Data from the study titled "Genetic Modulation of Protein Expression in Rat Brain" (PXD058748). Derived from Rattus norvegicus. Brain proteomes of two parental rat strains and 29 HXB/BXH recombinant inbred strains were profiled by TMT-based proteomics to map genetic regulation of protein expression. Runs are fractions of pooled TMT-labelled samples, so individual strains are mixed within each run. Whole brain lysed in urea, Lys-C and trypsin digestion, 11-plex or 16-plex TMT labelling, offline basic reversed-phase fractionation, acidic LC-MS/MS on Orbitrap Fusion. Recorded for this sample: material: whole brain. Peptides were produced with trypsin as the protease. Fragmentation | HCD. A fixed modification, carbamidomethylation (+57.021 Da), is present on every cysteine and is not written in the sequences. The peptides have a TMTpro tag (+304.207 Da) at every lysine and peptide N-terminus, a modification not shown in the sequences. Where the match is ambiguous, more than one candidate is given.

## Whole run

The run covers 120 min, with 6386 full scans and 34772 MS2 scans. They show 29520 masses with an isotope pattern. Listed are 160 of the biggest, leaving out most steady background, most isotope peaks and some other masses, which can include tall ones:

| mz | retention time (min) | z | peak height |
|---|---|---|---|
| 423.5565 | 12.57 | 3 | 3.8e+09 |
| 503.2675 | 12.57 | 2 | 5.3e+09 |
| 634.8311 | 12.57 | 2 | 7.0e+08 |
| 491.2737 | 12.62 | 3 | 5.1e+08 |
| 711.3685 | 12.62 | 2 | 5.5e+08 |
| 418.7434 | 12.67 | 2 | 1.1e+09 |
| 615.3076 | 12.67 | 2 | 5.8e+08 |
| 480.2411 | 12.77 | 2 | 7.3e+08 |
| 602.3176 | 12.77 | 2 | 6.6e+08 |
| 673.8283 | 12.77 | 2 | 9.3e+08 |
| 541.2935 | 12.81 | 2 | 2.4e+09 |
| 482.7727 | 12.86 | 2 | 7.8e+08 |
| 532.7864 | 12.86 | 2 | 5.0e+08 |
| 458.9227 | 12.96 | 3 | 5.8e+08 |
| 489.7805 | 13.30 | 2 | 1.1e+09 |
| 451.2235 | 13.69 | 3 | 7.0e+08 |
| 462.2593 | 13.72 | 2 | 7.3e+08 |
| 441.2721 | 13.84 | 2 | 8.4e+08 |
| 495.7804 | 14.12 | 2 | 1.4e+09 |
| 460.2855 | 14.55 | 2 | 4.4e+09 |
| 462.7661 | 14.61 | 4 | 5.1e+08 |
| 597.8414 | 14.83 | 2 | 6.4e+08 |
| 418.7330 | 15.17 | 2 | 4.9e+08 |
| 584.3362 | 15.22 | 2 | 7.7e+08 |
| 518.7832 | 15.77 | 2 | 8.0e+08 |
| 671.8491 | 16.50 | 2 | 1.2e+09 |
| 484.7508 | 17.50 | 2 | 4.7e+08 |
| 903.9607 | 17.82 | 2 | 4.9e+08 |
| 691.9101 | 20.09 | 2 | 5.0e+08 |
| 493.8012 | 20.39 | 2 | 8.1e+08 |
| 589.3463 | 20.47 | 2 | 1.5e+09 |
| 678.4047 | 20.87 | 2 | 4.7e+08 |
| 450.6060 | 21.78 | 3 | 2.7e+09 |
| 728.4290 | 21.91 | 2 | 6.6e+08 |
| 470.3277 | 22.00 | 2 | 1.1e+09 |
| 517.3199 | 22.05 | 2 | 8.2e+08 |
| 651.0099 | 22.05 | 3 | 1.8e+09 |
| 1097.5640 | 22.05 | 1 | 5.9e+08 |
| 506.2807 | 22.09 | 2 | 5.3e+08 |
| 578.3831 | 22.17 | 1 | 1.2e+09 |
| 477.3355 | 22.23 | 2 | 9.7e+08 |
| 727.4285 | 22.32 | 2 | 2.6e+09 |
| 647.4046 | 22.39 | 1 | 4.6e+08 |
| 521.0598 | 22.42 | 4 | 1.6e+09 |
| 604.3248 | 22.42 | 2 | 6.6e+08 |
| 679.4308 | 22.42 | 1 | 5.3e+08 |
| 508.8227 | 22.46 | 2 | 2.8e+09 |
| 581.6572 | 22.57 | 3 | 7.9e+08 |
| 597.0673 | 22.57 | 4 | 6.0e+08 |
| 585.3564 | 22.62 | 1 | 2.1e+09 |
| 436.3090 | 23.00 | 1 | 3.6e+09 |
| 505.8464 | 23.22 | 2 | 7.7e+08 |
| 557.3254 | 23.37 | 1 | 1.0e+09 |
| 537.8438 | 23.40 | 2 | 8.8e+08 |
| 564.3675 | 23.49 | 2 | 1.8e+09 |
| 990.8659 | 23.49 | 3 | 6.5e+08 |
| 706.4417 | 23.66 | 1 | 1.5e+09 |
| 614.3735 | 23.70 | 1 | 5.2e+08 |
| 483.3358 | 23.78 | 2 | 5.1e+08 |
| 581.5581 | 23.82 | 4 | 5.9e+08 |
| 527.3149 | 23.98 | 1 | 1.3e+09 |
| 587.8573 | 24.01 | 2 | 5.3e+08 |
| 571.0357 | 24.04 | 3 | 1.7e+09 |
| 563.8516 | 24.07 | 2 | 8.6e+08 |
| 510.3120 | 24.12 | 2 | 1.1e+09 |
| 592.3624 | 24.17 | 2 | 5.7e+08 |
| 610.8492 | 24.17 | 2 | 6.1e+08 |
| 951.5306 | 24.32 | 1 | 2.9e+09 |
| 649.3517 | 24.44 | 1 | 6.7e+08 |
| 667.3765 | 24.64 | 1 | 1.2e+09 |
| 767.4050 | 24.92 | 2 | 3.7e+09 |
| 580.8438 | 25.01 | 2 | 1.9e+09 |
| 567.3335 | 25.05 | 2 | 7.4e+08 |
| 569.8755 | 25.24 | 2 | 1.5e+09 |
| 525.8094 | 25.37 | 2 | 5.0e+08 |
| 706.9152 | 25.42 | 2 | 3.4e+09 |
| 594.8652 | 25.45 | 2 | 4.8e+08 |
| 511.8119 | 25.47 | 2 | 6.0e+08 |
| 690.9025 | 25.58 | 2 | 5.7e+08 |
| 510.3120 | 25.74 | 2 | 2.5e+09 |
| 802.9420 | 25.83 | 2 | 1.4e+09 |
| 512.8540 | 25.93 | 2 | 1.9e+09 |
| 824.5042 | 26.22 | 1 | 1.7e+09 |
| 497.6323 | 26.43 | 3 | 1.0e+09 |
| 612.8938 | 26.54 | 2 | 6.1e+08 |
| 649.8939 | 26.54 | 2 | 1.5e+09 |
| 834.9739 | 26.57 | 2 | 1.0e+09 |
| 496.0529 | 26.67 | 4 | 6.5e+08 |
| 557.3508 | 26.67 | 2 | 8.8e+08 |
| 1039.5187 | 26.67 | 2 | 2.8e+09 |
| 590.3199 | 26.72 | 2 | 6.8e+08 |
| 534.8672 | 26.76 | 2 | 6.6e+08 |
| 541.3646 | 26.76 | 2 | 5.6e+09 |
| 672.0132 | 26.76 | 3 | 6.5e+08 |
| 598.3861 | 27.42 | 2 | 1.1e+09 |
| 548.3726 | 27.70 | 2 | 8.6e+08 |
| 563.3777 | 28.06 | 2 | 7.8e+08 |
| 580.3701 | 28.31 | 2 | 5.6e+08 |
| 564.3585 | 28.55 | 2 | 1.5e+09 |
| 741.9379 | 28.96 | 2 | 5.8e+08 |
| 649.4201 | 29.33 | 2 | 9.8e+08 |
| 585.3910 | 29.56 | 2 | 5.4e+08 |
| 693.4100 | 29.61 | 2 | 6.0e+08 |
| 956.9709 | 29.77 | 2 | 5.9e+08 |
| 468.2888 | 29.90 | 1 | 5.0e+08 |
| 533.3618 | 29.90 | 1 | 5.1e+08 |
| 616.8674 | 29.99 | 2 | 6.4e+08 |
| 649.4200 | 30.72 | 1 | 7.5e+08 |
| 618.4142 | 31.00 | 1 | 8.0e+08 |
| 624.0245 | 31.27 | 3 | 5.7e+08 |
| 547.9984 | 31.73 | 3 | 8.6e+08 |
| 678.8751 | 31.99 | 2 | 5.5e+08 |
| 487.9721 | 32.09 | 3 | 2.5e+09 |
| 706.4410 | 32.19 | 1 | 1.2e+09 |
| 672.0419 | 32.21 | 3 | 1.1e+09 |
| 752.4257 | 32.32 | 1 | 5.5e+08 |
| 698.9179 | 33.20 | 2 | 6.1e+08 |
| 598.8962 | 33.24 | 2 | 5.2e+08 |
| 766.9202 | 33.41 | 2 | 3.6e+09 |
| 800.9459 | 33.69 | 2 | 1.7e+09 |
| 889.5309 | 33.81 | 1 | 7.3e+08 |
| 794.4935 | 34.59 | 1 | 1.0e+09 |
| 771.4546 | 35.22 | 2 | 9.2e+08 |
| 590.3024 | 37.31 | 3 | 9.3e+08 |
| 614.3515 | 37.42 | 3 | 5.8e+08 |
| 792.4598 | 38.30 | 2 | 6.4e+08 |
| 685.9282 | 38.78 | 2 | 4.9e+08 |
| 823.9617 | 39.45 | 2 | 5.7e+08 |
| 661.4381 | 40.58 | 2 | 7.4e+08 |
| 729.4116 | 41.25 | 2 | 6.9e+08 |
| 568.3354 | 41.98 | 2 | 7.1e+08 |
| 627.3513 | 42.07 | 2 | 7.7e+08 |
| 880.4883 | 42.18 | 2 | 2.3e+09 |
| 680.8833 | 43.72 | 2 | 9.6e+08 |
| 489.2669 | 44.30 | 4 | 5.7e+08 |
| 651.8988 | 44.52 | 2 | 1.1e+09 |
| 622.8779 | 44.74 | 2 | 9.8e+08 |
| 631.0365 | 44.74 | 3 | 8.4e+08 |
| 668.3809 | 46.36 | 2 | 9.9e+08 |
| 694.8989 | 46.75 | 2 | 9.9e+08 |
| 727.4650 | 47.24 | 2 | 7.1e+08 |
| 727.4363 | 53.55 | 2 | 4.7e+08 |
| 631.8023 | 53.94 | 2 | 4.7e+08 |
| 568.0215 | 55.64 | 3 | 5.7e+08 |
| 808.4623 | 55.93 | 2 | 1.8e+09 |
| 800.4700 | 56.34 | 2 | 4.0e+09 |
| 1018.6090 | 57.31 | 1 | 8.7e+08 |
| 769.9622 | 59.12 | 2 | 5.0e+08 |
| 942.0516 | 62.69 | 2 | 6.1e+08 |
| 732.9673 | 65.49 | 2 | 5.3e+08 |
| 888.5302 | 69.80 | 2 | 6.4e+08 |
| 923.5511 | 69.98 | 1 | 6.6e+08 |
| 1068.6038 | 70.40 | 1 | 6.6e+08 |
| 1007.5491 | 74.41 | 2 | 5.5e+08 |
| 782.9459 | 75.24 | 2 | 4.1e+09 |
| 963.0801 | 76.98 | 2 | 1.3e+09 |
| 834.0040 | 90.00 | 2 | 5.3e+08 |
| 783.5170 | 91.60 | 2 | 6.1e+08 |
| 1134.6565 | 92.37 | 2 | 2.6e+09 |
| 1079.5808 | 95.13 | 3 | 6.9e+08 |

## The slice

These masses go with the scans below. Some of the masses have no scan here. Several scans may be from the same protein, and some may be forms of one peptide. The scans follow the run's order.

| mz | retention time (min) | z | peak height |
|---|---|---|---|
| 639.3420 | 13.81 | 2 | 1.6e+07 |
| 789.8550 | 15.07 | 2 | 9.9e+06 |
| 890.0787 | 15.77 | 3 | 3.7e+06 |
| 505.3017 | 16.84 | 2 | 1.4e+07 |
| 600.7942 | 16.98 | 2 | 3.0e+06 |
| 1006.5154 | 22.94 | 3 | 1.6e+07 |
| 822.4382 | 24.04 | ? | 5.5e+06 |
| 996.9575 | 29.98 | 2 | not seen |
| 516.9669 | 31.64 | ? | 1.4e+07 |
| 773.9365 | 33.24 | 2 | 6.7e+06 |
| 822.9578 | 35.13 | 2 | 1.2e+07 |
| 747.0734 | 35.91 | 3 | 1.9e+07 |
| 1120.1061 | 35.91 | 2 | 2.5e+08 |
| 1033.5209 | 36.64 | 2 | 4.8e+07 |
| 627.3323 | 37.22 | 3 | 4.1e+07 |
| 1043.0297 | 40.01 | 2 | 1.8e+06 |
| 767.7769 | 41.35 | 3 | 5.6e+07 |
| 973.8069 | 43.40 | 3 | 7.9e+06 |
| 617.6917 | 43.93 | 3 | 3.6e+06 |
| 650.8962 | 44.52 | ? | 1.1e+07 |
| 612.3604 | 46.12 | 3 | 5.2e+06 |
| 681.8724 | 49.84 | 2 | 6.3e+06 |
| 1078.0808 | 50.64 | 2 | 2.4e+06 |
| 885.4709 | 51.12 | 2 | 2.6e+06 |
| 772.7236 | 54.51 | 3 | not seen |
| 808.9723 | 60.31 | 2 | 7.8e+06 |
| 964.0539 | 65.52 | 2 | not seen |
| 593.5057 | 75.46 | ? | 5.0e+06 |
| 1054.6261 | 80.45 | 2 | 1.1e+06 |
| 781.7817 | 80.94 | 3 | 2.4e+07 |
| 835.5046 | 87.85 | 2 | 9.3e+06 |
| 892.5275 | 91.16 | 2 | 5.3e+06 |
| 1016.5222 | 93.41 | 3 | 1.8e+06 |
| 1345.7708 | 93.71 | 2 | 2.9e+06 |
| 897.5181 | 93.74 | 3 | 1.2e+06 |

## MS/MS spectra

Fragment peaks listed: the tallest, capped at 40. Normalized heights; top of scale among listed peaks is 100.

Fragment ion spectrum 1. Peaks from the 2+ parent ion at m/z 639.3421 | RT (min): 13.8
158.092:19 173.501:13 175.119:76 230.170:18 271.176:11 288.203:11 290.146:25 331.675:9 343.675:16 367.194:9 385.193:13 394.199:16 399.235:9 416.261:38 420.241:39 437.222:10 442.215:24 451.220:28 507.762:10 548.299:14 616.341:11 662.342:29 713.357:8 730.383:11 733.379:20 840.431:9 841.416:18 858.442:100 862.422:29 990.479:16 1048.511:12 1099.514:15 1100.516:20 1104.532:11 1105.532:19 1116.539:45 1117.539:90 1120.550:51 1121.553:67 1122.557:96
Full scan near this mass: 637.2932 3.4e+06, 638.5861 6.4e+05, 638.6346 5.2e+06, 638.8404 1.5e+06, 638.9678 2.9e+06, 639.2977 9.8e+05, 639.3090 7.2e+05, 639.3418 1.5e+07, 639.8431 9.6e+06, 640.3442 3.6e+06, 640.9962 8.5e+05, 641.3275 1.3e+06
Ranking:
  DQNAEQIR - 0.99
Protein: SEC63 homolog, protein translocation regulator (Sec63, A0A8I5ZYJ9)
Fragment matches: y1 (175.119); y2 (288.203); y3 (416.261); y5 (616.341); y6 (730.383); y7 (858.442); b1 (420.241); b2 (548.299); b3 (662.342); b4 (733.379); b5 (862.422); b6 (990.479); y1-NH3 (158.092); y2-NH3 (271.176); y3-NH3 (399.235); y6-NH3 (713.357); y7-H2O (840.431); y7-NH3 (841.416)

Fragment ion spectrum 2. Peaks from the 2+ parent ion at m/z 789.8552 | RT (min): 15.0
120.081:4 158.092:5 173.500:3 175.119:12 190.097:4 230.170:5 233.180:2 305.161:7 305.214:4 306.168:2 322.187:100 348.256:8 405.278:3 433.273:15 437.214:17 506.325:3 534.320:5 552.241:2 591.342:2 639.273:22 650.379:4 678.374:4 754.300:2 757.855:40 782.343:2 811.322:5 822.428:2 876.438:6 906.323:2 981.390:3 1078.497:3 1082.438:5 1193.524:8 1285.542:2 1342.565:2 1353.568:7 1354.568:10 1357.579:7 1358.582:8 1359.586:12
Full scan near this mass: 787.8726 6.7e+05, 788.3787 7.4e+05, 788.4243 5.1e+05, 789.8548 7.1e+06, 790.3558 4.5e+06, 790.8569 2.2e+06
Ranking:
  QTGSM[Oxidation]DSDDFR - 0.99
Protein: Actinin alpha 4 (Actn4, A0ABK0LPR4)
Fragment matches: y1 (175.119); y2 (322.187); y3 (437.214); y4 (552.241); y5 (639.273); y6 (754.300); b1 (433.273); b2 (534.320); b3 (591.342); b4 (678.374); y1-NH3 (158.092); y2-NH3 (305.161); y9-CH4SO (981.390); y10-CH4SO (1082.438); b6-CH4SO (876.438); b8-CH4SO (1078.497); b9-CH4SO (1193.524); a1 (405.278); a2 (506.325); a4 (650.379); precursor-CH4SO(2+) (757.855); F immonium (120.081); cleaved tag (305.214)

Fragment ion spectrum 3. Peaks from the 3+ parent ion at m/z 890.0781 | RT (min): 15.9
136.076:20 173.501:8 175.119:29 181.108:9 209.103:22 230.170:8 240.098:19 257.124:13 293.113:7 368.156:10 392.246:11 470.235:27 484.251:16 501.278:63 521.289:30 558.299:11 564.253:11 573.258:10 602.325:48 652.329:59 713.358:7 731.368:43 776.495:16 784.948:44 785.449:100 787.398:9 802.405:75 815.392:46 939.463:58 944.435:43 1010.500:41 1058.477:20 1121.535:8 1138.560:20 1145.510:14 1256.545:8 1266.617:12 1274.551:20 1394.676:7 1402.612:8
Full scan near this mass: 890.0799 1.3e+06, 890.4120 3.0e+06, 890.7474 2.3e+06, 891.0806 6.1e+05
Ranking:
  SEMYENSEQQQAHAETPTQR - 0.99
Protein: Reticulon-3 (Rtn3, Q6RJR6)
Fragment matches: y1 (175.119); y4 (501.278); y5 (602.325); y6 (731.368); y7 (802.405); y8 (939.463); y8(2+) (470.235); y9 (1010.500); y10 (1138.560); y11 (1266.617); y12 (1394.676); b1 (392.246); b2 (521.289); b3 (652.329); b4 (815.392); b5 (944.435); b6 (1058.477); b7 (1145.510); b8 (1274.551); b9 (1402.612); y4-NH3 (484.251); y6-H2O (713.358); y10-NH3 (1121.535); b8-H2O (1256.545); a4 (787.398); int. AH-CO (181.108); int. AH (209.103); int. QQ (257.124); int. YE (293.113); Y immonium (136.076)

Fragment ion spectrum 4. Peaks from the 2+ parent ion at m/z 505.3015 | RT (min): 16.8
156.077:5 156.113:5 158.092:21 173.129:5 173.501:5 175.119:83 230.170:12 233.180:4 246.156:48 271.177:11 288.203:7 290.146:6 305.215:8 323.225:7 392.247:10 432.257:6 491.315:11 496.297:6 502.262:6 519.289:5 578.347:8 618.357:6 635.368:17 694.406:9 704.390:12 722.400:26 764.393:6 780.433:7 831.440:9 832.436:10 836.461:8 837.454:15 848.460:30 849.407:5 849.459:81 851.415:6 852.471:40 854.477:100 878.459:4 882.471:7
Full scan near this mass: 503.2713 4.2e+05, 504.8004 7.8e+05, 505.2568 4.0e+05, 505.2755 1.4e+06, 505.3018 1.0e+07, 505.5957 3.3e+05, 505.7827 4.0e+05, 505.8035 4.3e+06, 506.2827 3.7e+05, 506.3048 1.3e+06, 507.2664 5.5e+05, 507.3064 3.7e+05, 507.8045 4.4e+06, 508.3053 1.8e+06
Ranking:
  SVSGSLR - 0.99
Protein: protein-tyrosine-phosphatase (Ptprb, A0A0G2K2W0)
Fragment matches: y1 (175.119); y2 (288.203); y4 (432.257); y5 (519.289); y6 (618.357); b1 (392.247); b2 (491.315); b3 (578.347); b4 (635.368); b5 (722.400); y1-NH3 (158.092); y2-NH3 (271.177); y5-NH3 (502.262); b5-H2O (704.390); a5 (694.406); precursor-H2O(2+) (496.297); cleaved tag (305.215)

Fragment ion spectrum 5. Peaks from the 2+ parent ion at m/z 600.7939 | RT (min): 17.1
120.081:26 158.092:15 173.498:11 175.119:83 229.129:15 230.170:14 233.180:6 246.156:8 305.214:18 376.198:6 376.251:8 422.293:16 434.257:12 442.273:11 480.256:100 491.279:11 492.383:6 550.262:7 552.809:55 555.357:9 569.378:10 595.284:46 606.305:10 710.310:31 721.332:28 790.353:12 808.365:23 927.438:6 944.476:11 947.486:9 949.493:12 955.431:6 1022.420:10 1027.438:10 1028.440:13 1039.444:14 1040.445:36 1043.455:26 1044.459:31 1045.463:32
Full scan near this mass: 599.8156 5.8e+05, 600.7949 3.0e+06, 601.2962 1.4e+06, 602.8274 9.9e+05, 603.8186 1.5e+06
Ranking:
  ADDDSFAR - 0.99
Protein: Hexosyltransferase (B3galt6, D3ZQC1)
Fragment matches: y1 (175.119); y2 (246.156); y4 (480.256); y5 (595.284); y6 (710.310); b1 (376.251); b2 (491.279); b3 (606.305); b4 (721.332); b5 (808.365); b6 (955.431); y1-NH3 (158.092); y2-NH3 (229.129); y3-NH3 (376.198); b5-H2O (790.353); a6 (927.438); F immonium (120.081); cleaved tag (305.214)

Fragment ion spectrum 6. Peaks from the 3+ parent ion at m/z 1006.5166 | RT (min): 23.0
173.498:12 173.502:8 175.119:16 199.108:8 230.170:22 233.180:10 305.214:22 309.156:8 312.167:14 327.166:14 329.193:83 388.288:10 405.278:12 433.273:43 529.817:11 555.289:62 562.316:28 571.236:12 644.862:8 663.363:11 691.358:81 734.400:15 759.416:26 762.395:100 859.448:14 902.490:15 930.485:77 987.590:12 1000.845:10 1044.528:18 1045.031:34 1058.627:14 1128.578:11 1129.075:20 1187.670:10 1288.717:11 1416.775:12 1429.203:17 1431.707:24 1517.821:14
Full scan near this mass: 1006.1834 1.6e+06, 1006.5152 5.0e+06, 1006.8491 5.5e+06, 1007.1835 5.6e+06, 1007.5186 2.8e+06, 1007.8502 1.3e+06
Ranking:
  QEEAPAPTQEDTGATEAKPEPGR - 0.99
Protein: non-specific serine/threonine protein kinase (Wnk2, A0A0G2KAS8)
Fragment matches: y1 (175.119); y3 (329.193); y5 (555.289); y6 (987.590); y7 (1058.627); y7(2+) (529.817); y8 (1187.670); y9 (1288.717); y9(2+) (644.862); y11 (1416.775); y12 (1517.821); y12(2+) (759.416); y17(2+) (1044.528); b1 (433.273); b2 (562.316); b3 (691.358); b4 (762.395); b5 (859.448); b6 (930.485); b8 (1128.578); y3-NH3 (312.167); a1 (405.278); a3 (663.363); a4 (734.400); a6 (902.490); precursor-NH3(3+) (1000.845); int. PT (199.108); int. PTQ-H2O (309.156); int. PTQ (327.166); int. PTQED (571.236); cleaved tag (305.214); y17(2+) isotope (1045.031)

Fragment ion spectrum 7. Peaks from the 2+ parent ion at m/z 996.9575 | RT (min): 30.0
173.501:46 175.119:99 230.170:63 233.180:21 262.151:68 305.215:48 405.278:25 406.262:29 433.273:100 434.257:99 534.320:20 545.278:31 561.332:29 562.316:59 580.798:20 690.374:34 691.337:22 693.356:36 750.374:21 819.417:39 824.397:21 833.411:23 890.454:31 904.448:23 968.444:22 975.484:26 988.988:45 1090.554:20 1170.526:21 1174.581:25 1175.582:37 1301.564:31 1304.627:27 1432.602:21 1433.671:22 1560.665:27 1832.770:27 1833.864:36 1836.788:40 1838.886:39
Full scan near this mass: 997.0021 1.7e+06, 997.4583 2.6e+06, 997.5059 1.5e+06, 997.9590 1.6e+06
Ranking:
  EQMMNSSMSSGSGSLR - 0.90
Protein: Disks large homolog 3 (Dlg3, Q62936)
Fragment matches: y1 (175.119); y8 (750.374); y10 (968.444); b1 (434.257); b2 (562.316); b3 (693.356); b4 (824.397); a1 (406.262); a2 (534.320); cleaved tag (305.215)

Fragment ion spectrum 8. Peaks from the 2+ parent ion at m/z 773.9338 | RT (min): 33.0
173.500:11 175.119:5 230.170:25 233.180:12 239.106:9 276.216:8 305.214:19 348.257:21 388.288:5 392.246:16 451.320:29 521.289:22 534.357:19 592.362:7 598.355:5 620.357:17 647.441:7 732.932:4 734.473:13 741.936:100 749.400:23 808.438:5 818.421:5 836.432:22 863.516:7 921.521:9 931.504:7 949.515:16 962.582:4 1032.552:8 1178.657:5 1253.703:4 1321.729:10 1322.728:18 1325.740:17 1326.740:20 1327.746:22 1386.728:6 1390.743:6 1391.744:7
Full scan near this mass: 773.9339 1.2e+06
Ranking:
  SEVESLM[Oxidation]K - 0.99
Protein: Rho GTPase-activating protein 26 (Arhgap26, A0A8I6APL5)
Fragment matches: y1 (451.320); y2 (598.355); b1 (392.246); b2 (521.289); b3 (620.357); b4 (749.400); b5 (836.432); b6 (949.515); y2-CH4SO (534.357); y3-CH4SO (647.441); y4-CH4SO (734.473); y5-CH4SO (863.516); y6-CH4SO (962.582); b5-H2O (818.421); b6-H2O (931.504); b7-CH4SO (1032.552); a3 (592.362); a5 (808.438); a6 (921.521); precursor-CH4SO(2+) (741.936); cleaved tag (305.214)

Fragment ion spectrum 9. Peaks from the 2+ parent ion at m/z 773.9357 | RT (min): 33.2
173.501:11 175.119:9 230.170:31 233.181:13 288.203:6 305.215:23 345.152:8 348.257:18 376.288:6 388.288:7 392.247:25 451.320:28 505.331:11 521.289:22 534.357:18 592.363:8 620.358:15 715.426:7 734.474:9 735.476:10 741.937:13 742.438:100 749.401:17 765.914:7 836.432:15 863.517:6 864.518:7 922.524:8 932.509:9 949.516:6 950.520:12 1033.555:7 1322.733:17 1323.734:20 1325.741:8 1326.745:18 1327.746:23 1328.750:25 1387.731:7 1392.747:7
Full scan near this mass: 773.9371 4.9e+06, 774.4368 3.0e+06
Same precursor as scan 8 and at about the same time. The peaks in common include scan 8's b1, b2, b3, b4, b5, b6 and y1.
Ranking:
  SEVESLM[Oxidation]K - 0.99
Protein: Rho GTPase-activating protein 26 (Arhgap26, A0A8I6APL5)
Fragment matches: y1 (451.320); b1 (392.247); b2 (521.289); b3 (620.358); b4 (749.401); b5 (836.432); b6 (949.516); y2-CH4SO (534.357); y4-CH4SO (734.474); y5-CH4SO (863.517); a3 (592.363); precursor-CH4SO(2+) (741.937); cleaved tag (305.215); y5-CH4SO isotope (864.518)

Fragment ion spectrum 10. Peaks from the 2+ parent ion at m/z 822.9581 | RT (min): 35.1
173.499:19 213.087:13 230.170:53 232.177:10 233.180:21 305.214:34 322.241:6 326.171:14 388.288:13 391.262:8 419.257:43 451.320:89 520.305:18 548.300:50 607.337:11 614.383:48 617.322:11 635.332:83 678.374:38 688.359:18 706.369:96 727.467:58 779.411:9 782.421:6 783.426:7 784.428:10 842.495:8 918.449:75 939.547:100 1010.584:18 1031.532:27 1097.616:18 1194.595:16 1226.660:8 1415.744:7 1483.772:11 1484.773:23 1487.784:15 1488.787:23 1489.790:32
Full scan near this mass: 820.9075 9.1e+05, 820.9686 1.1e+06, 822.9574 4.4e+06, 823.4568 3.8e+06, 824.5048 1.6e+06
Ranking:
  NESAPDLYK - 0.99
Protein: Ubiquitin carboxyl-terminal hydrolase 11 (Usp11, Q5D006)
Fragment matches: y1 (451.320); y2 (614.383); y3 (727.467); y4 (842.495); y5 (939.547); y6 (1010.584); y7 (1097.616); y8 (1226.660); b1 (419.257); b2 (548.300); b3 (635.332); b4 (706.369); b6 (918.449); b7 (1031.532); b8 (1194.595); b3-H2O (617.322); b4-H2O (688.359); a1 (391.262); a2 (520.305); a3 (607.337); a4 (678.374); int. PD (213.087); int. PDL (326.171); cleaved tag (305.214)

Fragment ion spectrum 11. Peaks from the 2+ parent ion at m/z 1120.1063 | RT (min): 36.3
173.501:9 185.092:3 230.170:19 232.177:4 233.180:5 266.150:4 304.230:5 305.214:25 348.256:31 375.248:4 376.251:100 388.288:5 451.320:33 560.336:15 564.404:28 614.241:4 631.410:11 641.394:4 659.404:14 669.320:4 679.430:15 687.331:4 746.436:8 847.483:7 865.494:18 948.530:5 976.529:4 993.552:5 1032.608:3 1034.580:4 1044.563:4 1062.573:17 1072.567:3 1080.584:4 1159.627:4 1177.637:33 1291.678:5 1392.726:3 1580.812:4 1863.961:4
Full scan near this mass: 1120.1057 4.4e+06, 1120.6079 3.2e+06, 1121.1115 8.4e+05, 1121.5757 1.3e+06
Ranking:
  APSVSTTNPSQGEDLK - 0.99
Protein: Neural cell adhesion molecule 1 (Ncam1, A0A8I6ACD2)
Fragment matches: y1 (451.320); y2 (564.404); y3 (679.430); y5 (865.494); y6 (993.552); y7 (1080.584); y8 (1177.637); y9 (1291.678); y10 (1392.726); y12 (1580.812); y15 (1863.961); b1 (376.251); b3 (560.336); b4 (659.404); b5 (746.436); b6 (847.483); b7 (948.530); b8 (1062.573); b9 (1159.627); y6-NH3 (976.529); b4-H2O (641.394); b8-H2O (1044.563); a1 (348.256); a4 (631.410); a8 (1034.580); int. PS (185.092); int. PSQGED (614.241); cleaved tag (305.214)

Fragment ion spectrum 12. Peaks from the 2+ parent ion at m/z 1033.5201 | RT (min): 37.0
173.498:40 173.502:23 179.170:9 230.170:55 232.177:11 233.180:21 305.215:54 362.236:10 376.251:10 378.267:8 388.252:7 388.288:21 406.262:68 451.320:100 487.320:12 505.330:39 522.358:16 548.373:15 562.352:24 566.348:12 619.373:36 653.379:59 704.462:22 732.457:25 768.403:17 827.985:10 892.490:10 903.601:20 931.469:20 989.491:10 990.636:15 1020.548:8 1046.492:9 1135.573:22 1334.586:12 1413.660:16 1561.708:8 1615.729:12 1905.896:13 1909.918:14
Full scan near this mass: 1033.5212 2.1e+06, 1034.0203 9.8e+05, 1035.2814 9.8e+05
Ranking:
  TVGGICQDYDSDK - 0.99
Protein: Copine-6 (Cpne6, A6KH05)
Fragment matches: y1 (451.320); y2 (566.348); y3 (653.379); y4 (768.403); y5 (931.469); y6 (1046.492); y8 (1334.586); y11 (1561.708); b1 (406.262); b2 (505.330); b3 (562.352); b4 (619.373); b5 (732.457); b6 (892.490); b7 (1020.548); b8 (1135.573); b10 (1413.660); b12 (1615.729); b2-H2O (487.320); a1 (378.267); a5 (704.462); cleaved tag (305.215)

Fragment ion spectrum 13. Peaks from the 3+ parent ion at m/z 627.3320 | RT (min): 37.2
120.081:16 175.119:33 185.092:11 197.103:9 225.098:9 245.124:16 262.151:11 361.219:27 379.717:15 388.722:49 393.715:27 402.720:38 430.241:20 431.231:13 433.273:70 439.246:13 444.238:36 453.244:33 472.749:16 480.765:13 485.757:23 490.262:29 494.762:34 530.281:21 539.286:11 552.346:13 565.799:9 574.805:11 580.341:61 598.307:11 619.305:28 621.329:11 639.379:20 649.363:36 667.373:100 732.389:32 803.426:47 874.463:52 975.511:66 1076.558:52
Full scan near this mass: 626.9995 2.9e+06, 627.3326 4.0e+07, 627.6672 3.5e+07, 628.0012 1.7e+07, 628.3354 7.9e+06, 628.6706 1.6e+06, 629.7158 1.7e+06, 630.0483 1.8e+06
Ranking:
  QFSHTTAALEEVSR - 0.99
Protein: Reticulon-3 (Rtn3, Q6RJR6)
Fragment matches: y1 (175.119); y2 (262.151); y3 (361.219); y4 (490.262); y5 (619.305); y6 (732.389); y7 (803.426); y8 (874.463); y9 (975.511); y10 (1076.558); b1 (433.273); b2 (580.341); b3 (667.373); b4(2+) (402.720); b5(2+) (453.244); b7(2+) (539.286); b8(2+) (574.805); y2-NH3 (245.124); y11-H2O(2+) (598.307); b3-H2O (649.363); b4-H2O(2+) (393.715); b5-H2O(2+) (444.238); b6-H2O(2+) (494.762); b7-H2O(2+) (530.281); b8-H2O(2+) (565.799); a2 (552.346); a3 (639.379); precursor-H2O(3+) (621.329); int. SH-CO (197.103); int. SH (225.098); F immonium (120.081)

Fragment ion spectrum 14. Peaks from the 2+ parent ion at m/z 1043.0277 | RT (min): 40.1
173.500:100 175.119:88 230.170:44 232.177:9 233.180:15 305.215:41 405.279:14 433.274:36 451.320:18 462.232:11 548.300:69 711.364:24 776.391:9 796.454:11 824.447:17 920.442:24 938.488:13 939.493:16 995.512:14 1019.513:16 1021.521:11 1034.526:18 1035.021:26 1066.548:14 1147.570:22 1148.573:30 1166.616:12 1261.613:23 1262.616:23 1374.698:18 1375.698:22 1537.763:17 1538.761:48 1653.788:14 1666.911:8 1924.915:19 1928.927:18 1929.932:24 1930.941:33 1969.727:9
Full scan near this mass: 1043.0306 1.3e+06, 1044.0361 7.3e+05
Ranking:
  QDYLNGAVSGSVQATDR - 0.99
Protein: E2 ubiquitin-conjugating enzyme (Ube2q1, F7FI50)
Fragment matches: y1 (175.119); y4 (462.232); y7 (776.391); y9 (920.442); y10 (1019.513); y12 (1147.570); y13 (1261.613); y14 (1374.698); y15 (1537.763); b1 (433.274); b2 (548.300); b3 (711.364); b4 (824.447); b5 (938.488); b6 (995.512); b7 (1066.548); a1 (405.279); a4 (796.454); precursor-NH3(2+) (1034.526); cleaved tag (305.215); b5 isotope (939.493); precursor-NH3(2+) isotope (1035.021); y12 isotope (1148.573); y13 isotope (1262.616); y14 isotope (1375.698)

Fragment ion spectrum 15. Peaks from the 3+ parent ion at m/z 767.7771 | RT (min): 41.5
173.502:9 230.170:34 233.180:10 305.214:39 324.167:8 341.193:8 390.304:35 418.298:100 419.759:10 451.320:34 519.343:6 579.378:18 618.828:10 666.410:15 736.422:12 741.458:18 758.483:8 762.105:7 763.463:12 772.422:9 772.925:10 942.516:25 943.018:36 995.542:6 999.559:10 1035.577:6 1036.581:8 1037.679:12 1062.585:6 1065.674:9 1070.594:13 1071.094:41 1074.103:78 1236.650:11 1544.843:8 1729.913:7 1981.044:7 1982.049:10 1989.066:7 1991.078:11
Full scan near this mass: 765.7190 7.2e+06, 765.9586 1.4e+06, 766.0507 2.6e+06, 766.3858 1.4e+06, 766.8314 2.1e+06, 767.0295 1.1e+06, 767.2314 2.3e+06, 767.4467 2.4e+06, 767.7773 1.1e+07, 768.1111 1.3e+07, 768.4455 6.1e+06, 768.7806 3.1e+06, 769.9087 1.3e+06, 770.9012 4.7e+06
Ranking:
  LPSRPPLPGSGGSQSGAK - 0.90
Protein: Protein phosphatase methylesterase 1 (Ppme1, Q4FZT2)
Fragment matches: y1 (451.320); y3 (579.378); y4 (666.410); y8 (995.542); y11 (1236.650); y11(2+) (618.828); y14(2+) (772.422); y17(2+) (942.516); b1 (418.298); b4 (758.483); b7 (1065.674); b4-NH3 (741.458); b5-NH3(2+) (419.759); a1 (390.304); a7 (1037.679); precursor-NH3(3+) (762.105); int. PSR (341.193); cleaved tag (305.214); y14(2+) isotope (772.925); y17(2+) isotope (943.018)

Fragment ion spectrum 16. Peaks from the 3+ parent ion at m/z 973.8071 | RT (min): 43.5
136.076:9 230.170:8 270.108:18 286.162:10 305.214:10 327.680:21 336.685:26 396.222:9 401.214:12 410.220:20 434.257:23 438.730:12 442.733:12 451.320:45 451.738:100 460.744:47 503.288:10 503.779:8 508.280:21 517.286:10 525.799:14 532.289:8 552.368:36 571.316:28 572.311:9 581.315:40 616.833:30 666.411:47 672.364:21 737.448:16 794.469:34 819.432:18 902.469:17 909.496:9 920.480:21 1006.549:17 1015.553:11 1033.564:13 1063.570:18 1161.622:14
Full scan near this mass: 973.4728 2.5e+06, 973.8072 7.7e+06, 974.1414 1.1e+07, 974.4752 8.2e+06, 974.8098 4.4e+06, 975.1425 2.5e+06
Ranking:
  EHTFTIQAYDCGEGPDGANTK - 0.99
Protein: Calsyntenin-3 (Clstn3, G3V7J1)
Fragment matches: y1 (451.320); y2 (552.368); y3 (666.411); y4 (737.448); y5 (794.469); y6 (909.496); y7 (1006.549); y7(2+) (503.779); y8 (1063.570); y8(2+) (532.289); b1 (434.257); b2 (571.316); b2(2+) (286.162); b3 (672.364); b3(2+) (336.685); b4 (819.432); b4(2+) (410.220); b5 (920.480); b5(2+) (460.744); b6 (1033.564); b6(2+) (517.286); b7 (1161.622); b7(2+) (581.315); b8(2+) (616.833); b3-H2O(2+) (327.680); b4-H2O(2+) (401.214); b5-H2O (902.469); b5-H2O(2+) (451.738); b6-H2O (1015.553); b6-H2O(2+) (508.280); b7-H2O(2+) (572.311); int. GPD (270.108); Y immonium (136.076); cleaved tag (305.214)

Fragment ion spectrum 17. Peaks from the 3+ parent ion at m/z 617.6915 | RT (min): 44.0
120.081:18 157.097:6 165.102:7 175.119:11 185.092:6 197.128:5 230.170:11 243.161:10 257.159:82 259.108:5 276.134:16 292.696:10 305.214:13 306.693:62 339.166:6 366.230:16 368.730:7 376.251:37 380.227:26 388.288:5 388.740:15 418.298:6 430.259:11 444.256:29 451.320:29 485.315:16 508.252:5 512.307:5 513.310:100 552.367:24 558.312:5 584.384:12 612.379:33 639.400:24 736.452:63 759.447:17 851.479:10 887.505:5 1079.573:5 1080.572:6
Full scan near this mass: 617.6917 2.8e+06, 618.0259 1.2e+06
Ranking:
  AHVFQIDPSTK - 0.99
Protein: Homer protein homolog 2 (Homer2, O88801)
Fragment matches: y1 (451.320); y2 (552.367); y3 (639.400); y4 (736.452); y4(2+) (368.730); y5 (851.479); b1 (376.251); b2 (513.310); b2(2+) (257.159); b3 (612.379); b3(2+) (306.693); b4 (759.447); b4(2+) (380.227); b5 (887.505); b5(2+) (444.256); b7(2+) (558.312); a2 (485.315); a3 (584.384); int. PS-CO (157.097); int. PS (185.092); int. FQ (276.134); F immonium (120.081); cleaved tag (305.214)

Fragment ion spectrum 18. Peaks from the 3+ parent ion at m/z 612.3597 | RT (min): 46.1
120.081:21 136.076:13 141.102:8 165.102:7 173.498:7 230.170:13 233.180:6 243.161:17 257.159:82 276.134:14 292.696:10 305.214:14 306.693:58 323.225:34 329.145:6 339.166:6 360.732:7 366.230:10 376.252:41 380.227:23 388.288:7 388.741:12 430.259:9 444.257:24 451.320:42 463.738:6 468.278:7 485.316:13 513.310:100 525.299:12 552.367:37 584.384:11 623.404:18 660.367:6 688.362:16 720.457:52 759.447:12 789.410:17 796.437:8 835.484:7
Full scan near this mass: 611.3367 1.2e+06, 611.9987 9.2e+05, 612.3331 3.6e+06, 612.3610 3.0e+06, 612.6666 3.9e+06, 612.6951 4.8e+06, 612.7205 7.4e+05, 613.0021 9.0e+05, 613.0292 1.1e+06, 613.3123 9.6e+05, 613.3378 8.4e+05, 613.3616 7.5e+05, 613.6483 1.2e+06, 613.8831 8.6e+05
Ranking:
  AHVFQIDPATK - 0.99
Protein: Homer protein homolog 3 (Homer3, Q9Z2X5)
Fragment matches: y1 (451.320); y2 (552.367); y3 (623.404); y4 (720.457); y4(2+) (360.732); y5 (835.484); b1 (376.252); b2 (513.310); b2(2+) (257.159); b3(2+) (306.693); b4 (759.447); b4(2+) (380.227); b5(2+) (444.257); a2 (485.316); a3 (584.384); int. FQ (276.134); F immonium (120.081); cleaved tag (305.214)

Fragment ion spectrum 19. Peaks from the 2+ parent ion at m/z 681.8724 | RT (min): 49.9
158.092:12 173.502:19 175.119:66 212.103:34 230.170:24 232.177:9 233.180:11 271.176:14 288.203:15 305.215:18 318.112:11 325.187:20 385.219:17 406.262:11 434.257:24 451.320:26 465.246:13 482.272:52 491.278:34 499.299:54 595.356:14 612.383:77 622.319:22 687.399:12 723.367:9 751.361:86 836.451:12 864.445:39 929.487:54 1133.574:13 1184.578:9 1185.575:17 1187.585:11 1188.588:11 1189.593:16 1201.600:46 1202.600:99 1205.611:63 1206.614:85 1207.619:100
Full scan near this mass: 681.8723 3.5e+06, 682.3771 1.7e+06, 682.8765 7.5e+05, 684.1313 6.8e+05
Ranking:
  EGMEIPNLR - 0.99
Protein: Vacuolar protein sorting-associated protein 41 homolog (Vps41, A0A8I5ZWM9)
Fragment matches: y1 (175.119); y2 (288.203); y4 (499.299); y5 (612.383); y8 (929.487); y8(2+) (465.246); b1 (434.257); b2 (491.278); b3 (622.319); b4 (751.361); b5 (864.445); y1-NH3 (158.092); y2-NH3 (271.176); y3-NH3 (385.219); y4-NH3 (482.272); y5-NH3 (595.356); a1 (406.262); a4 (723.367); a5 (836.451); int. PN (212.103); int. GME (318.112); int. IPN (325.187); cleaved tag (305.215)

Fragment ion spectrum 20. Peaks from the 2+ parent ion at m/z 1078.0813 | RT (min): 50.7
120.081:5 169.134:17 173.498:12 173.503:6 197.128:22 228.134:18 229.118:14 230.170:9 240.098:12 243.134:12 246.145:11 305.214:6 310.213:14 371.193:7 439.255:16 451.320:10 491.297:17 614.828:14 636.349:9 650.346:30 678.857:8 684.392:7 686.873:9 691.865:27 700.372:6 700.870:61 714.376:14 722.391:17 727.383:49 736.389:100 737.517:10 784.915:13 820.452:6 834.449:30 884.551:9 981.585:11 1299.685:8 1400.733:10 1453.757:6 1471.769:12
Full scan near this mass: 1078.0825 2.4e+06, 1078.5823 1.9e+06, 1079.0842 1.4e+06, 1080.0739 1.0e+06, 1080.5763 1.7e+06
Ranking:
  KEDCSATAPVLEQV - 0.99
Protein: Isoform 2 of PHD finger protein 20-like protein 1 (Phf20l1, Q4V9H5-2)
Fragment matches: y2 (246.145); y6 (684.392); b1 (737.517); b3 (981.585); b6 (1299.685); b7 (1400.733); b7(2+) (700.870); b8 (1471.769); b8(2+) (736.389); b9(2+) (784.915); b10(2+) (834.449); y2-H2O (228.134); y2-NH3 (229.118); b7-H2O(2+) (691.865); b8-H2O (1453.757); b8-H2O(2+) (727.383); int. PV-CO (169.134); int. PV (197.128); int. LE (243.134); int. PVL (310.213); int. LEQ (371.193); int. PVLE (439.255); cleaved tag (305.214)

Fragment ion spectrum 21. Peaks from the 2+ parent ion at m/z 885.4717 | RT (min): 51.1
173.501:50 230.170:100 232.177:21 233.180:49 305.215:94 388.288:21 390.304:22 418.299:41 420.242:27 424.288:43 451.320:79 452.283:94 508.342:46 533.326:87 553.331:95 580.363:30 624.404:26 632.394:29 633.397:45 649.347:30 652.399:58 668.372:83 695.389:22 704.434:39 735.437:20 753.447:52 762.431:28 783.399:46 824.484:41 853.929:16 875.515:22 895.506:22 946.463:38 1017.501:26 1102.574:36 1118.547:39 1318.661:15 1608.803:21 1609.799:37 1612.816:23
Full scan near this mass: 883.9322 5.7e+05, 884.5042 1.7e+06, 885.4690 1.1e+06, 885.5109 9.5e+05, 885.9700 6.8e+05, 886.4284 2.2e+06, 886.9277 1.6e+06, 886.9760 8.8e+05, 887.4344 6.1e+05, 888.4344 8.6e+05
Ranking:
  FTVTAYDCGK - 0.99
Protein: Calsyntenin-3 (Clstn3, G3V7J1)
Fragment matches: y1 (451.320); y2 (508.342); y3 (668.372); y4 (783.399); y5 (946.463); y6 (1017.501); y7 (1118.547); y9 (1318.661); b1 (452.283); b2 (553.331); b3 (652.399); b4 (753.447); b5 (824.484); b7 (1102.574); b4-H2O (735.437); a1 (424.288); a3 (624.404); cleaved tag (305.215)

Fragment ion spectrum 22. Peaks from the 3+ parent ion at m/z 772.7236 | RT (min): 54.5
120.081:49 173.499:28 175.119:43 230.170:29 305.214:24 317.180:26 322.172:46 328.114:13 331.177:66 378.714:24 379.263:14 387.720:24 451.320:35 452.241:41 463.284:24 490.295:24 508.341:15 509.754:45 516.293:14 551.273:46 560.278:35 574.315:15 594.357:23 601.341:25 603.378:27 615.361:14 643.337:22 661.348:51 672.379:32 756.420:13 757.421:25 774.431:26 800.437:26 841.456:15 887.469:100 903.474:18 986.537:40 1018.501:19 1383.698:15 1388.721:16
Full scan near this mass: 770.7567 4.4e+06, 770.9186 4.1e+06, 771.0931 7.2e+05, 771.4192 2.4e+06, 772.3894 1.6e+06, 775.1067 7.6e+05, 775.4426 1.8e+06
Ranking:
  GM[Oxidation]ESLEDTFVSQANALQR - 0.90
Protein: RNA helicase (Dhx57, A0A0G2JZH9)
Fragment matches: y1 (175.119); y5 (601.341); y6 (672.379); y7 (800.437); y8 (887.469); y9 (986.537); b3-CH4SO (574.315); b4-CH4SO (661.348); b5-CH4SO (774.431); b6-CH4SO (903.474); b7-CH4SO (1018.501); F immonium (120.081); cleaved tag (305.214)

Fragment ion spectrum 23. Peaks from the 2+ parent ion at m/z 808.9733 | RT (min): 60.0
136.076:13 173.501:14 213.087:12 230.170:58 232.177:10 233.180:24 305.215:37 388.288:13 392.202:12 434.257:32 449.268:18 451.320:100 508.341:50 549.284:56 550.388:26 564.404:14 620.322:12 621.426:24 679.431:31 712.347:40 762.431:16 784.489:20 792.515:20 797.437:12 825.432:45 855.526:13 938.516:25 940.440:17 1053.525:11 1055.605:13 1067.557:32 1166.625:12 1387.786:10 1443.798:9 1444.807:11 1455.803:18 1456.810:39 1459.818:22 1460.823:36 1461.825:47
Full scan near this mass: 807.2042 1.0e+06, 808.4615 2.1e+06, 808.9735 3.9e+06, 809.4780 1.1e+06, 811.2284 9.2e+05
Ranking:
  EDYIIEVK - 0.99
Protein: Contactin-3 (Cntn3, Q62682)
Fragment matches: y1 (451.320); y2 (550.388); y3 (679.431); y4 (792.515); b1 (434.257); b2 (549.284); b3 (712.347); b4 (825.432); b5 (938.516); b6 (1067.557); b7 (1166.625); a4 (797.437); Y immonium (136.076); cleaved tag (305.215)

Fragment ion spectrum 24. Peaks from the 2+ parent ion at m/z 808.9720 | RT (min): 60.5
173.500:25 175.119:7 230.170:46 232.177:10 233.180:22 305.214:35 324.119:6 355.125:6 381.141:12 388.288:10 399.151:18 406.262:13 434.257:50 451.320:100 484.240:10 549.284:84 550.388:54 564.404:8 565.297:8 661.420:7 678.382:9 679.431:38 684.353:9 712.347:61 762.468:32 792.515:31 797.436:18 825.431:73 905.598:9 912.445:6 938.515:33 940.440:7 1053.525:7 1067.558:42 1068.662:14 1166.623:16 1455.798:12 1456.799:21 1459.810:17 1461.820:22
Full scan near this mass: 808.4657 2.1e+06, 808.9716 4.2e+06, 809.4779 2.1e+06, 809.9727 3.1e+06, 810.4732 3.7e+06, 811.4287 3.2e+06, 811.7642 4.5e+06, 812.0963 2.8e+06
The same precursor as scan 23. Shared peaks include that scan's b4, b5, b6, b7, y1, y2, y3 and y4.
Ranking:
  EDYIIEVK - 0.99
Protein: Contactin-3 (Cntn3, Q62682)
Fragment matches: y1 (451.320); y2 (550.388); y3 (679.431); y4 (792.515); y5 (905.598); y6 (1068.662); b1 (434.257); b2 (549.284); b3 (712.347); b4 (825.431); b5 (938.515); b6 (1067.558); b7 (1166.623); y3-H2O (661.420); a1 (406.262); a3 (684.353); a4 (797.436); cleaved tag (305.214)

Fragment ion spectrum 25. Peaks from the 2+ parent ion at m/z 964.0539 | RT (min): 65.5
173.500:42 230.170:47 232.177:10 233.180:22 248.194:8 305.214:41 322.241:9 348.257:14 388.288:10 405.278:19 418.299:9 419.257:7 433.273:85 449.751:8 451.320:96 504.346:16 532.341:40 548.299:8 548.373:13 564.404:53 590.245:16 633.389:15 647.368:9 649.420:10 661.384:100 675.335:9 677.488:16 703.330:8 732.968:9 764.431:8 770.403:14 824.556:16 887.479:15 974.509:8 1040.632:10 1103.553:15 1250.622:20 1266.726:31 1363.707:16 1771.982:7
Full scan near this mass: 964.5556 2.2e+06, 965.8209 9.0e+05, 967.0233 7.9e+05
Ranking:
  QVEPESEFIIK - 0.99
Protein: Cadherin 9 (Cdh9, A0ABK0LDS0)
Fragment matches: y1 (451.320); y2 (564.404); y3 (677.488); y4 (824.556); y6 (1040.632); y8 (1266.726); b1 (433.273); b2 (532.341); b3 (661.384); b5 (887.479); b6 (974.509); b7 (1103.553); b8 (1250.622); b9 (1363.707); a1 (405.278); a2 (504.346); a3 (633.389); int. PESEF (590.245); int. PESEFI (703.330); cleaved tag (305.214)

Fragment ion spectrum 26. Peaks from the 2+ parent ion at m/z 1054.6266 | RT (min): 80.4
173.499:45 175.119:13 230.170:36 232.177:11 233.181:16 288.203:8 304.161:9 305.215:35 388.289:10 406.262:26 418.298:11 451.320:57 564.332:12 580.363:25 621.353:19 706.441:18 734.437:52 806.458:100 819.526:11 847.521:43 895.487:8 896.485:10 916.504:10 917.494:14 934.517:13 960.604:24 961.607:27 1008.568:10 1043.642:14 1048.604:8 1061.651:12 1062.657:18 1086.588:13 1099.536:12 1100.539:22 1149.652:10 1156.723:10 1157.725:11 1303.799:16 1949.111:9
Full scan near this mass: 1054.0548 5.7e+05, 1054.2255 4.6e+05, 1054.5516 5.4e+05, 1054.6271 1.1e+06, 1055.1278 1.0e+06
Ranking:
  TGTGLLLTLQPEEK - 0.99
Protein: Glucosylceramidase (Gba1, B2RYC9)
Fragment matches: y1 (451.320); y2 (580.363); y4 (806.458); y5 (934.517); b1 (406.262); b3 (564.332); b4 (621.353); b5 (734.437); b6 (847.521); b7 (960.604); b8 (1061.651); y5-H2O (916.504); y5-NH3 (917.494); b8-H2O (1043.642); b9-H2O (1156.723); a5 (706.441); a6 (819.526); cleaved tag (305.215); b7 isotope (961.607); b9-H2O isotope (1157.725)

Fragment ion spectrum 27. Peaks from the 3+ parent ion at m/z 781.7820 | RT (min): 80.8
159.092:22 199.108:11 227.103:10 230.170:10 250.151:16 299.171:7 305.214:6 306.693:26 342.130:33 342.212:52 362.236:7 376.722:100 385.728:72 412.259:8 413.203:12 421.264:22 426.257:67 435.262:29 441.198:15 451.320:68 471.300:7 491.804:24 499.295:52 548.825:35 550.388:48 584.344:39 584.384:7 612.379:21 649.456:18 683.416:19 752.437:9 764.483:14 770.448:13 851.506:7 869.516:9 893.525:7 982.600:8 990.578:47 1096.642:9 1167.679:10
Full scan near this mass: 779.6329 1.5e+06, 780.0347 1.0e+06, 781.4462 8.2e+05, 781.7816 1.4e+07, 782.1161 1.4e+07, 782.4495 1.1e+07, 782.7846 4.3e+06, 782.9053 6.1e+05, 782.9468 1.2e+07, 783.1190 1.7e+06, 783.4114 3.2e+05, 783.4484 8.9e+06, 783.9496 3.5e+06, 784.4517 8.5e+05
Ranking:
  GHIASVLNAWPEDVVK - 0.99
Protein: NADP-dependent malic enzyme (Me1, P13697)
Fragment matches: y1 (451.320); y2 (550.388); y3 (649.456); y4 (764.483); y5 (893.525); y6 (990.578); b1 (362.236); b2 (499.295); b2(2+) (250.151); b3 (612.379); b3(2+) (306.693); b4 (683.416); b4(2+) (342.212); b5 (770.448); b5(2+) (385.728); b6 (869.516); b6(2+) (435.262); b7 (982.600); b7(2+) (491.804); b8 (1096.642); b8(2+) (548.825); b9 (1167.679); b9(2+) (584.344); b5-H2O (752.437); b5-H2O(2+) (376.722); b6-H2O (851.506); b6-H2O(2+) (426.257); a2 (471.300); a3 (584.384); int. PE-CO (199.108); int. PE (227.103); int. LNA (299.171); int. PED (342.130); int. PEDV (441.198); W immonium (159.092); cleaved tag (305.214)

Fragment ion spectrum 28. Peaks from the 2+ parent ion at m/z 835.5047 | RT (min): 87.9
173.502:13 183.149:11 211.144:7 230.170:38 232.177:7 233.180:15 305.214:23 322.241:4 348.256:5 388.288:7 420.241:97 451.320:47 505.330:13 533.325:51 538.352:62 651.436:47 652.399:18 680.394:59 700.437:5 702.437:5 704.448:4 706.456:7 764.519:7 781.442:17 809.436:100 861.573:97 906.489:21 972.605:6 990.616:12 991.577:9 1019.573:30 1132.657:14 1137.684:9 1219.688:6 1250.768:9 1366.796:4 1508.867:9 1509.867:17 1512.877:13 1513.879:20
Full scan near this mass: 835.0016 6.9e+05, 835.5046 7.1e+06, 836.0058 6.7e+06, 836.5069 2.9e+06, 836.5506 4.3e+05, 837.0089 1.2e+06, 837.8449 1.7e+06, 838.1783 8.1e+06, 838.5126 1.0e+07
Ranking:
  DLFEPILSK - 0.99
Protein: Inositol hexakisphosphate kinase 1 (Ip6k1, Q9ESM0)
Fragment matches: y1 (451.320); y2 (538.352); y3 (651.436); y4 (764.519); y5 (861.573); y6 (990.616); y7 (1137.684); y8 (1250.768); b1 (420.241); b2 (533.325); b3 (680.394); b4 (809.436); b5 (906.489); b6 (1019.573); b7 (1132.657); b8 (1219.688); y6-H2O (972.605); a2 (505.330); a3 (652.399); a4 (781.442); a6 (991.577); int. PI-CO (183.149); int. PI (211.144); cleaved tag (305.214)

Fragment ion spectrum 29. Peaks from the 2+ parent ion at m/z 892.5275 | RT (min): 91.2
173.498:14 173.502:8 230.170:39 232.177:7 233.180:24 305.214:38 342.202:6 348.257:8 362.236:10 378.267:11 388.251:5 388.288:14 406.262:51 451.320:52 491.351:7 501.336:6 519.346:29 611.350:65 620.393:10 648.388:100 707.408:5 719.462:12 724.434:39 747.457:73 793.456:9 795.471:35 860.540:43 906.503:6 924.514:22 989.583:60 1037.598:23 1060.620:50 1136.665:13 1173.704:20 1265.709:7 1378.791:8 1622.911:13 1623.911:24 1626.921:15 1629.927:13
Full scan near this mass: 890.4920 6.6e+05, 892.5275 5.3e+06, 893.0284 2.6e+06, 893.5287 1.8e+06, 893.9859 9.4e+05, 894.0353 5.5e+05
Ranking:
  TLEVLEALCK - 0.99
Protein: BLOC-1-related complex subunit 6 (Borcs6, Q66H43)
Fragment matches: y1 (451.320); y2 (611.350); y3 (724.434); y4 (795.471); y5 (924.514); y6 (1037.598); y7 (1136.665); y8 (1265.709); y9 (1378.791); b1 (406.262); b2 (519.346); b3 (648.388); b4 (747.457); b5 (860.540); b6 (989.583); b7 (1060.620); b8 (1173.704); y3-NH3 (707.408); y5-H2O (906.503); b2-H2O (501.336); a1 (378.267); a2 (491.351); a3 (620.393); a4 (719.462); int. LEV (342.202); cleaved tag (305.214)

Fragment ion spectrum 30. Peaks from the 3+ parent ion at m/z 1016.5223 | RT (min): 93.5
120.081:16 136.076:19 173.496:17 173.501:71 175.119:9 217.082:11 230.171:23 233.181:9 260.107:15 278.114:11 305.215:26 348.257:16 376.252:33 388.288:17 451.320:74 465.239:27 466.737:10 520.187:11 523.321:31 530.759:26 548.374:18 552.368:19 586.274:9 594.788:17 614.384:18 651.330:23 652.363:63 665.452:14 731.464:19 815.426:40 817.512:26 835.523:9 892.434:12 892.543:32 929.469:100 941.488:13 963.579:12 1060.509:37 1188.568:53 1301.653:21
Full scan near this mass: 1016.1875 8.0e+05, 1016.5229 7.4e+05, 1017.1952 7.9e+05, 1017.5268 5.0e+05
Ranking:
  AFEYNMQIFSELDQAGSM[Oxidation]LTK - 0.90
Protein: Heme oxygenase 2 (Hmox2, P23711)
Fragment matches: y1 (451.320); y2 (552.368); y3 (665.452); b1 (376.252); b2 (523.321); b3 (652.363); b4 (815.426); b5 (929.469); b6 (1060.509); b7 (1188.568); b8 (1301.653); y5-CH4SO (835.523); y6-CH4SO (892.543); y7-CH4SO (963.579); a1 (348.257); int. SE (217.082); int. MQ (260.107); int. YN (278.114); F immonium (120.081); Y immonium (136.076); cleaved tag (305.215)

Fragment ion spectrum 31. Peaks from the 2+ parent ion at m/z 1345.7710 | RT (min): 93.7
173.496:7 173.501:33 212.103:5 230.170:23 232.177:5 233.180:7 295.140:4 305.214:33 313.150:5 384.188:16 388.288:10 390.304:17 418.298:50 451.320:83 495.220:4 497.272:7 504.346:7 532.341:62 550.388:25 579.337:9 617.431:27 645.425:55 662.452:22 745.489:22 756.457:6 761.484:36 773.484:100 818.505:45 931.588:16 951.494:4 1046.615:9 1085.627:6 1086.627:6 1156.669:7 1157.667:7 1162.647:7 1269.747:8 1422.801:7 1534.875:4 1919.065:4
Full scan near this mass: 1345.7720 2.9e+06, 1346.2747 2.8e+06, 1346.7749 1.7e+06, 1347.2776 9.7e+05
Ranking:
  LNLQPSQAIFLDDLGPNVK - 0.99
Protein: Acyl-CoA dehydrogenase family, member 10 (Acad10, A0ABZ3NNP8)
Fragment matches: y1 (451.320); y2 (550.388); y4 (761.484); y5 (818.505); y6 (931.588); y7 (1046.615); y11 (1534.875); b1 (418.298); b2 (532.341); b3 (645.425); b4 (773.484); b7 (1085.627); b8 (1156.669); b9 (1269.747); b4-NH3 (756.457); a1 (390.304); a2 (504.346); a3 (617.431); a4 (745.489); int. PN (212.103); int. QPS-H2O (295.140); int. QPS (313.150); int. PSQA (384.188); int. PSQAI (497.272); cleaved tag (305.214); b7 isotope (1086.627); b8 isotope (1157.667)

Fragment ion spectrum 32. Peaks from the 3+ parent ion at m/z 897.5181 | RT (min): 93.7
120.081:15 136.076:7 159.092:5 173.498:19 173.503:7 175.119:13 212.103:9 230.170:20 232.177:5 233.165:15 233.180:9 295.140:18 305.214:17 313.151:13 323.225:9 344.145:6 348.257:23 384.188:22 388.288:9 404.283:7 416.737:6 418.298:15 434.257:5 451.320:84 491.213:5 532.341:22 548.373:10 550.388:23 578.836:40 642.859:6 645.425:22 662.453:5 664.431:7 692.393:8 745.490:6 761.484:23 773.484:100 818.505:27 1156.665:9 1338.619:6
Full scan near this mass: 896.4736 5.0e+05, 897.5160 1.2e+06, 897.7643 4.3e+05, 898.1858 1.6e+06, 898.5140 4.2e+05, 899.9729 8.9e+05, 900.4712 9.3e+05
The same neutral mass as scan 31, in a different charge state and at about the same time. Shared peaks include scan 31's b2, b3, b4, b8, y1, y2, y4 and y5.
Ranking:
  LNLQPSQAIFLDDLGPNVK - 0.99
Protein: Acyl-CoA dehydrogenase family, member 10 (Acad10, A0ABZ3NNP8)
Fragment matches: y1 (451.320); y2 (550.388); y3 (664.431); y4 (761.484); y5 (818.505); b1 (418.298); b2 (532.341); b3 (645.425); b4 (773.484); b8 (1156.665); a4 (745.490); int. PN (212.103); int. QPS-H2O (295.140); int. QPS (313.151); int. LDD (344.145); int. PSQA (384.188); int. FLDD (491.213); F immonium (120.081); cleaved tag (305.214)

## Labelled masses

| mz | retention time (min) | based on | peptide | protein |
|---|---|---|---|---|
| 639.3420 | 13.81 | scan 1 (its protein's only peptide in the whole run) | DQNAEQIR | Sec63 (rests on one peptide) |
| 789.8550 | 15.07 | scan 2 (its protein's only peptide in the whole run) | QTGSM[Oxidation]DSDDFR | Actn4 (rests on one peptide) |
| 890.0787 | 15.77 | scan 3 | SEMYENSEQQQAHAETPTQR | Rtn3 |
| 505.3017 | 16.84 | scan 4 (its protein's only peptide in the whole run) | SVSGSLR | Ptprb (rests on one peptide) |
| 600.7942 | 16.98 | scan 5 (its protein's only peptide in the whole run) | ADDDSFAR | B3galt6 (rests on one peptide) |
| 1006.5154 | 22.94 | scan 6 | QEEAPAPTQEDTGATEAKPEPGR | Wnk2 |
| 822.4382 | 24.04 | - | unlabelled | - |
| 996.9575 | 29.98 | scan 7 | EQMMNSSMSSGSGSLR | Dlg3 |
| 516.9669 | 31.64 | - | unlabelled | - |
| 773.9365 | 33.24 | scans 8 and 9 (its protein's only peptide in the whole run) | SEVESLM[Oxidation]K | Arhgap26 (rests on one peptide) |
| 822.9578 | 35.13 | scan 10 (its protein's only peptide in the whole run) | NESAPDLYK | Usp11 (rests on one peptide) |
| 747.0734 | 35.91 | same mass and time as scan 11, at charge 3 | APSVSTTNPSQGEDLK | Ncam1 |
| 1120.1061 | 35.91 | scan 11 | APSVSTTNPSQGEDLK | Ncam1 |
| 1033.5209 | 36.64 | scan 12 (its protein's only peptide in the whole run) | TVGGICQDYDSDK | Cpne6 (rests on one peptide) |
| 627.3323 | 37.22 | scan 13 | QFSHTTAALEEVSR | Rtn3 |
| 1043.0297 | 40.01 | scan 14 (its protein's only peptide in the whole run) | QDYLNGAVSGSVQATDR | Ube2q1 (rests on one peptide) |
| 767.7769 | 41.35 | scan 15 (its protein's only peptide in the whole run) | LPSRPPLPGSGGSQSGAK | Ppme1 (rests on one peptide) |
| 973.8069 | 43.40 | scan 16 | EHTFTIQAYDCGEGPDGANTK | Clstn3 |
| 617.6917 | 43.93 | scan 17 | AHVFQIDPSTK | Homer2 |
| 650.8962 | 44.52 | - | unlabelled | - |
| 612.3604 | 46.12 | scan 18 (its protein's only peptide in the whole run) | AHVFQIDPATK | Homer3 (rests on one peptide) |
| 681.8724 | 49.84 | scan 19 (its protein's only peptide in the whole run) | EGMEIPNLR | Vps41 (rests on one peptide) |
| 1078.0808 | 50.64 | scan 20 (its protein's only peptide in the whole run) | KEDCSATAPVLEQV | Phf20l1 (rests on one peptide) |
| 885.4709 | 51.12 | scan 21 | FTVTAYDCGK | Clstn3 |
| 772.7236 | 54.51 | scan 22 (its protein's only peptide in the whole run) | GM[Oxidation]ESLEDTFVSQANALQR | Dhx57 (rests on one peptide) |
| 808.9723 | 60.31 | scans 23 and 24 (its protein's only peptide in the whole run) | EDYIIEVK | Cntn3 (rests on one peptide) |
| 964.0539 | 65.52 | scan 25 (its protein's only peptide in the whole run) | QVEPESEFIIK | Cdh9 (rests on one peptide) |
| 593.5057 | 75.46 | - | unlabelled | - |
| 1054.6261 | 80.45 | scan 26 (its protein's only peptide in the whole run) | TGTGLLLTLQPEEK | Gba1 (rests on one peptide) |
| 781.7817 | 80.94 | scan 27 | GHIASVLNAWPEDVVK | Me1 |
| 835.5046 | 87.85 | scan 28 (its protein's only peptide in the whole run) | DLFEPILSK | Ip6k1 (rests on one peptide) |
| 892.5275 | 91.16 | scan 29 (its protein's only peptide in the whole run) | TLEVLEALCK | Borcs6 (rests on one peptide) |
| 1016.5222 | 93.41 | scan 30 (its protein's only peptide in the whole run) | AFEYNMQIFSELDQAGSM[Oxidation]LTK | Hmox2 (rests on one peptide) |
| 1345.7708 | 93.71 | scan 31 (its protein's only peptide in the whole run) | LNLQPSQAIFLDDLGPNVK | Acad10 (rests on one peptide) |
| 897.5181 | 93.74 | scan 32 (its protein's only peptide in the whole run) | LNLQPSQAIFLDDLGPNVK | Acad10 (rests on one peptide) |

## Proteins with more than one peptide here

- Scans 3 and 13: 2 peptides of Reticulon-3 (Rtn3, Q6RJR6). These scans cover residues 280-293 and 488-507 of its 940 residues.
- Scans 16 and 21: 2 peptides of Calsyntenin-3 (Clstn3, G3V7J1). These scans cover residues 104-124 and 216-225 of its 957 residues.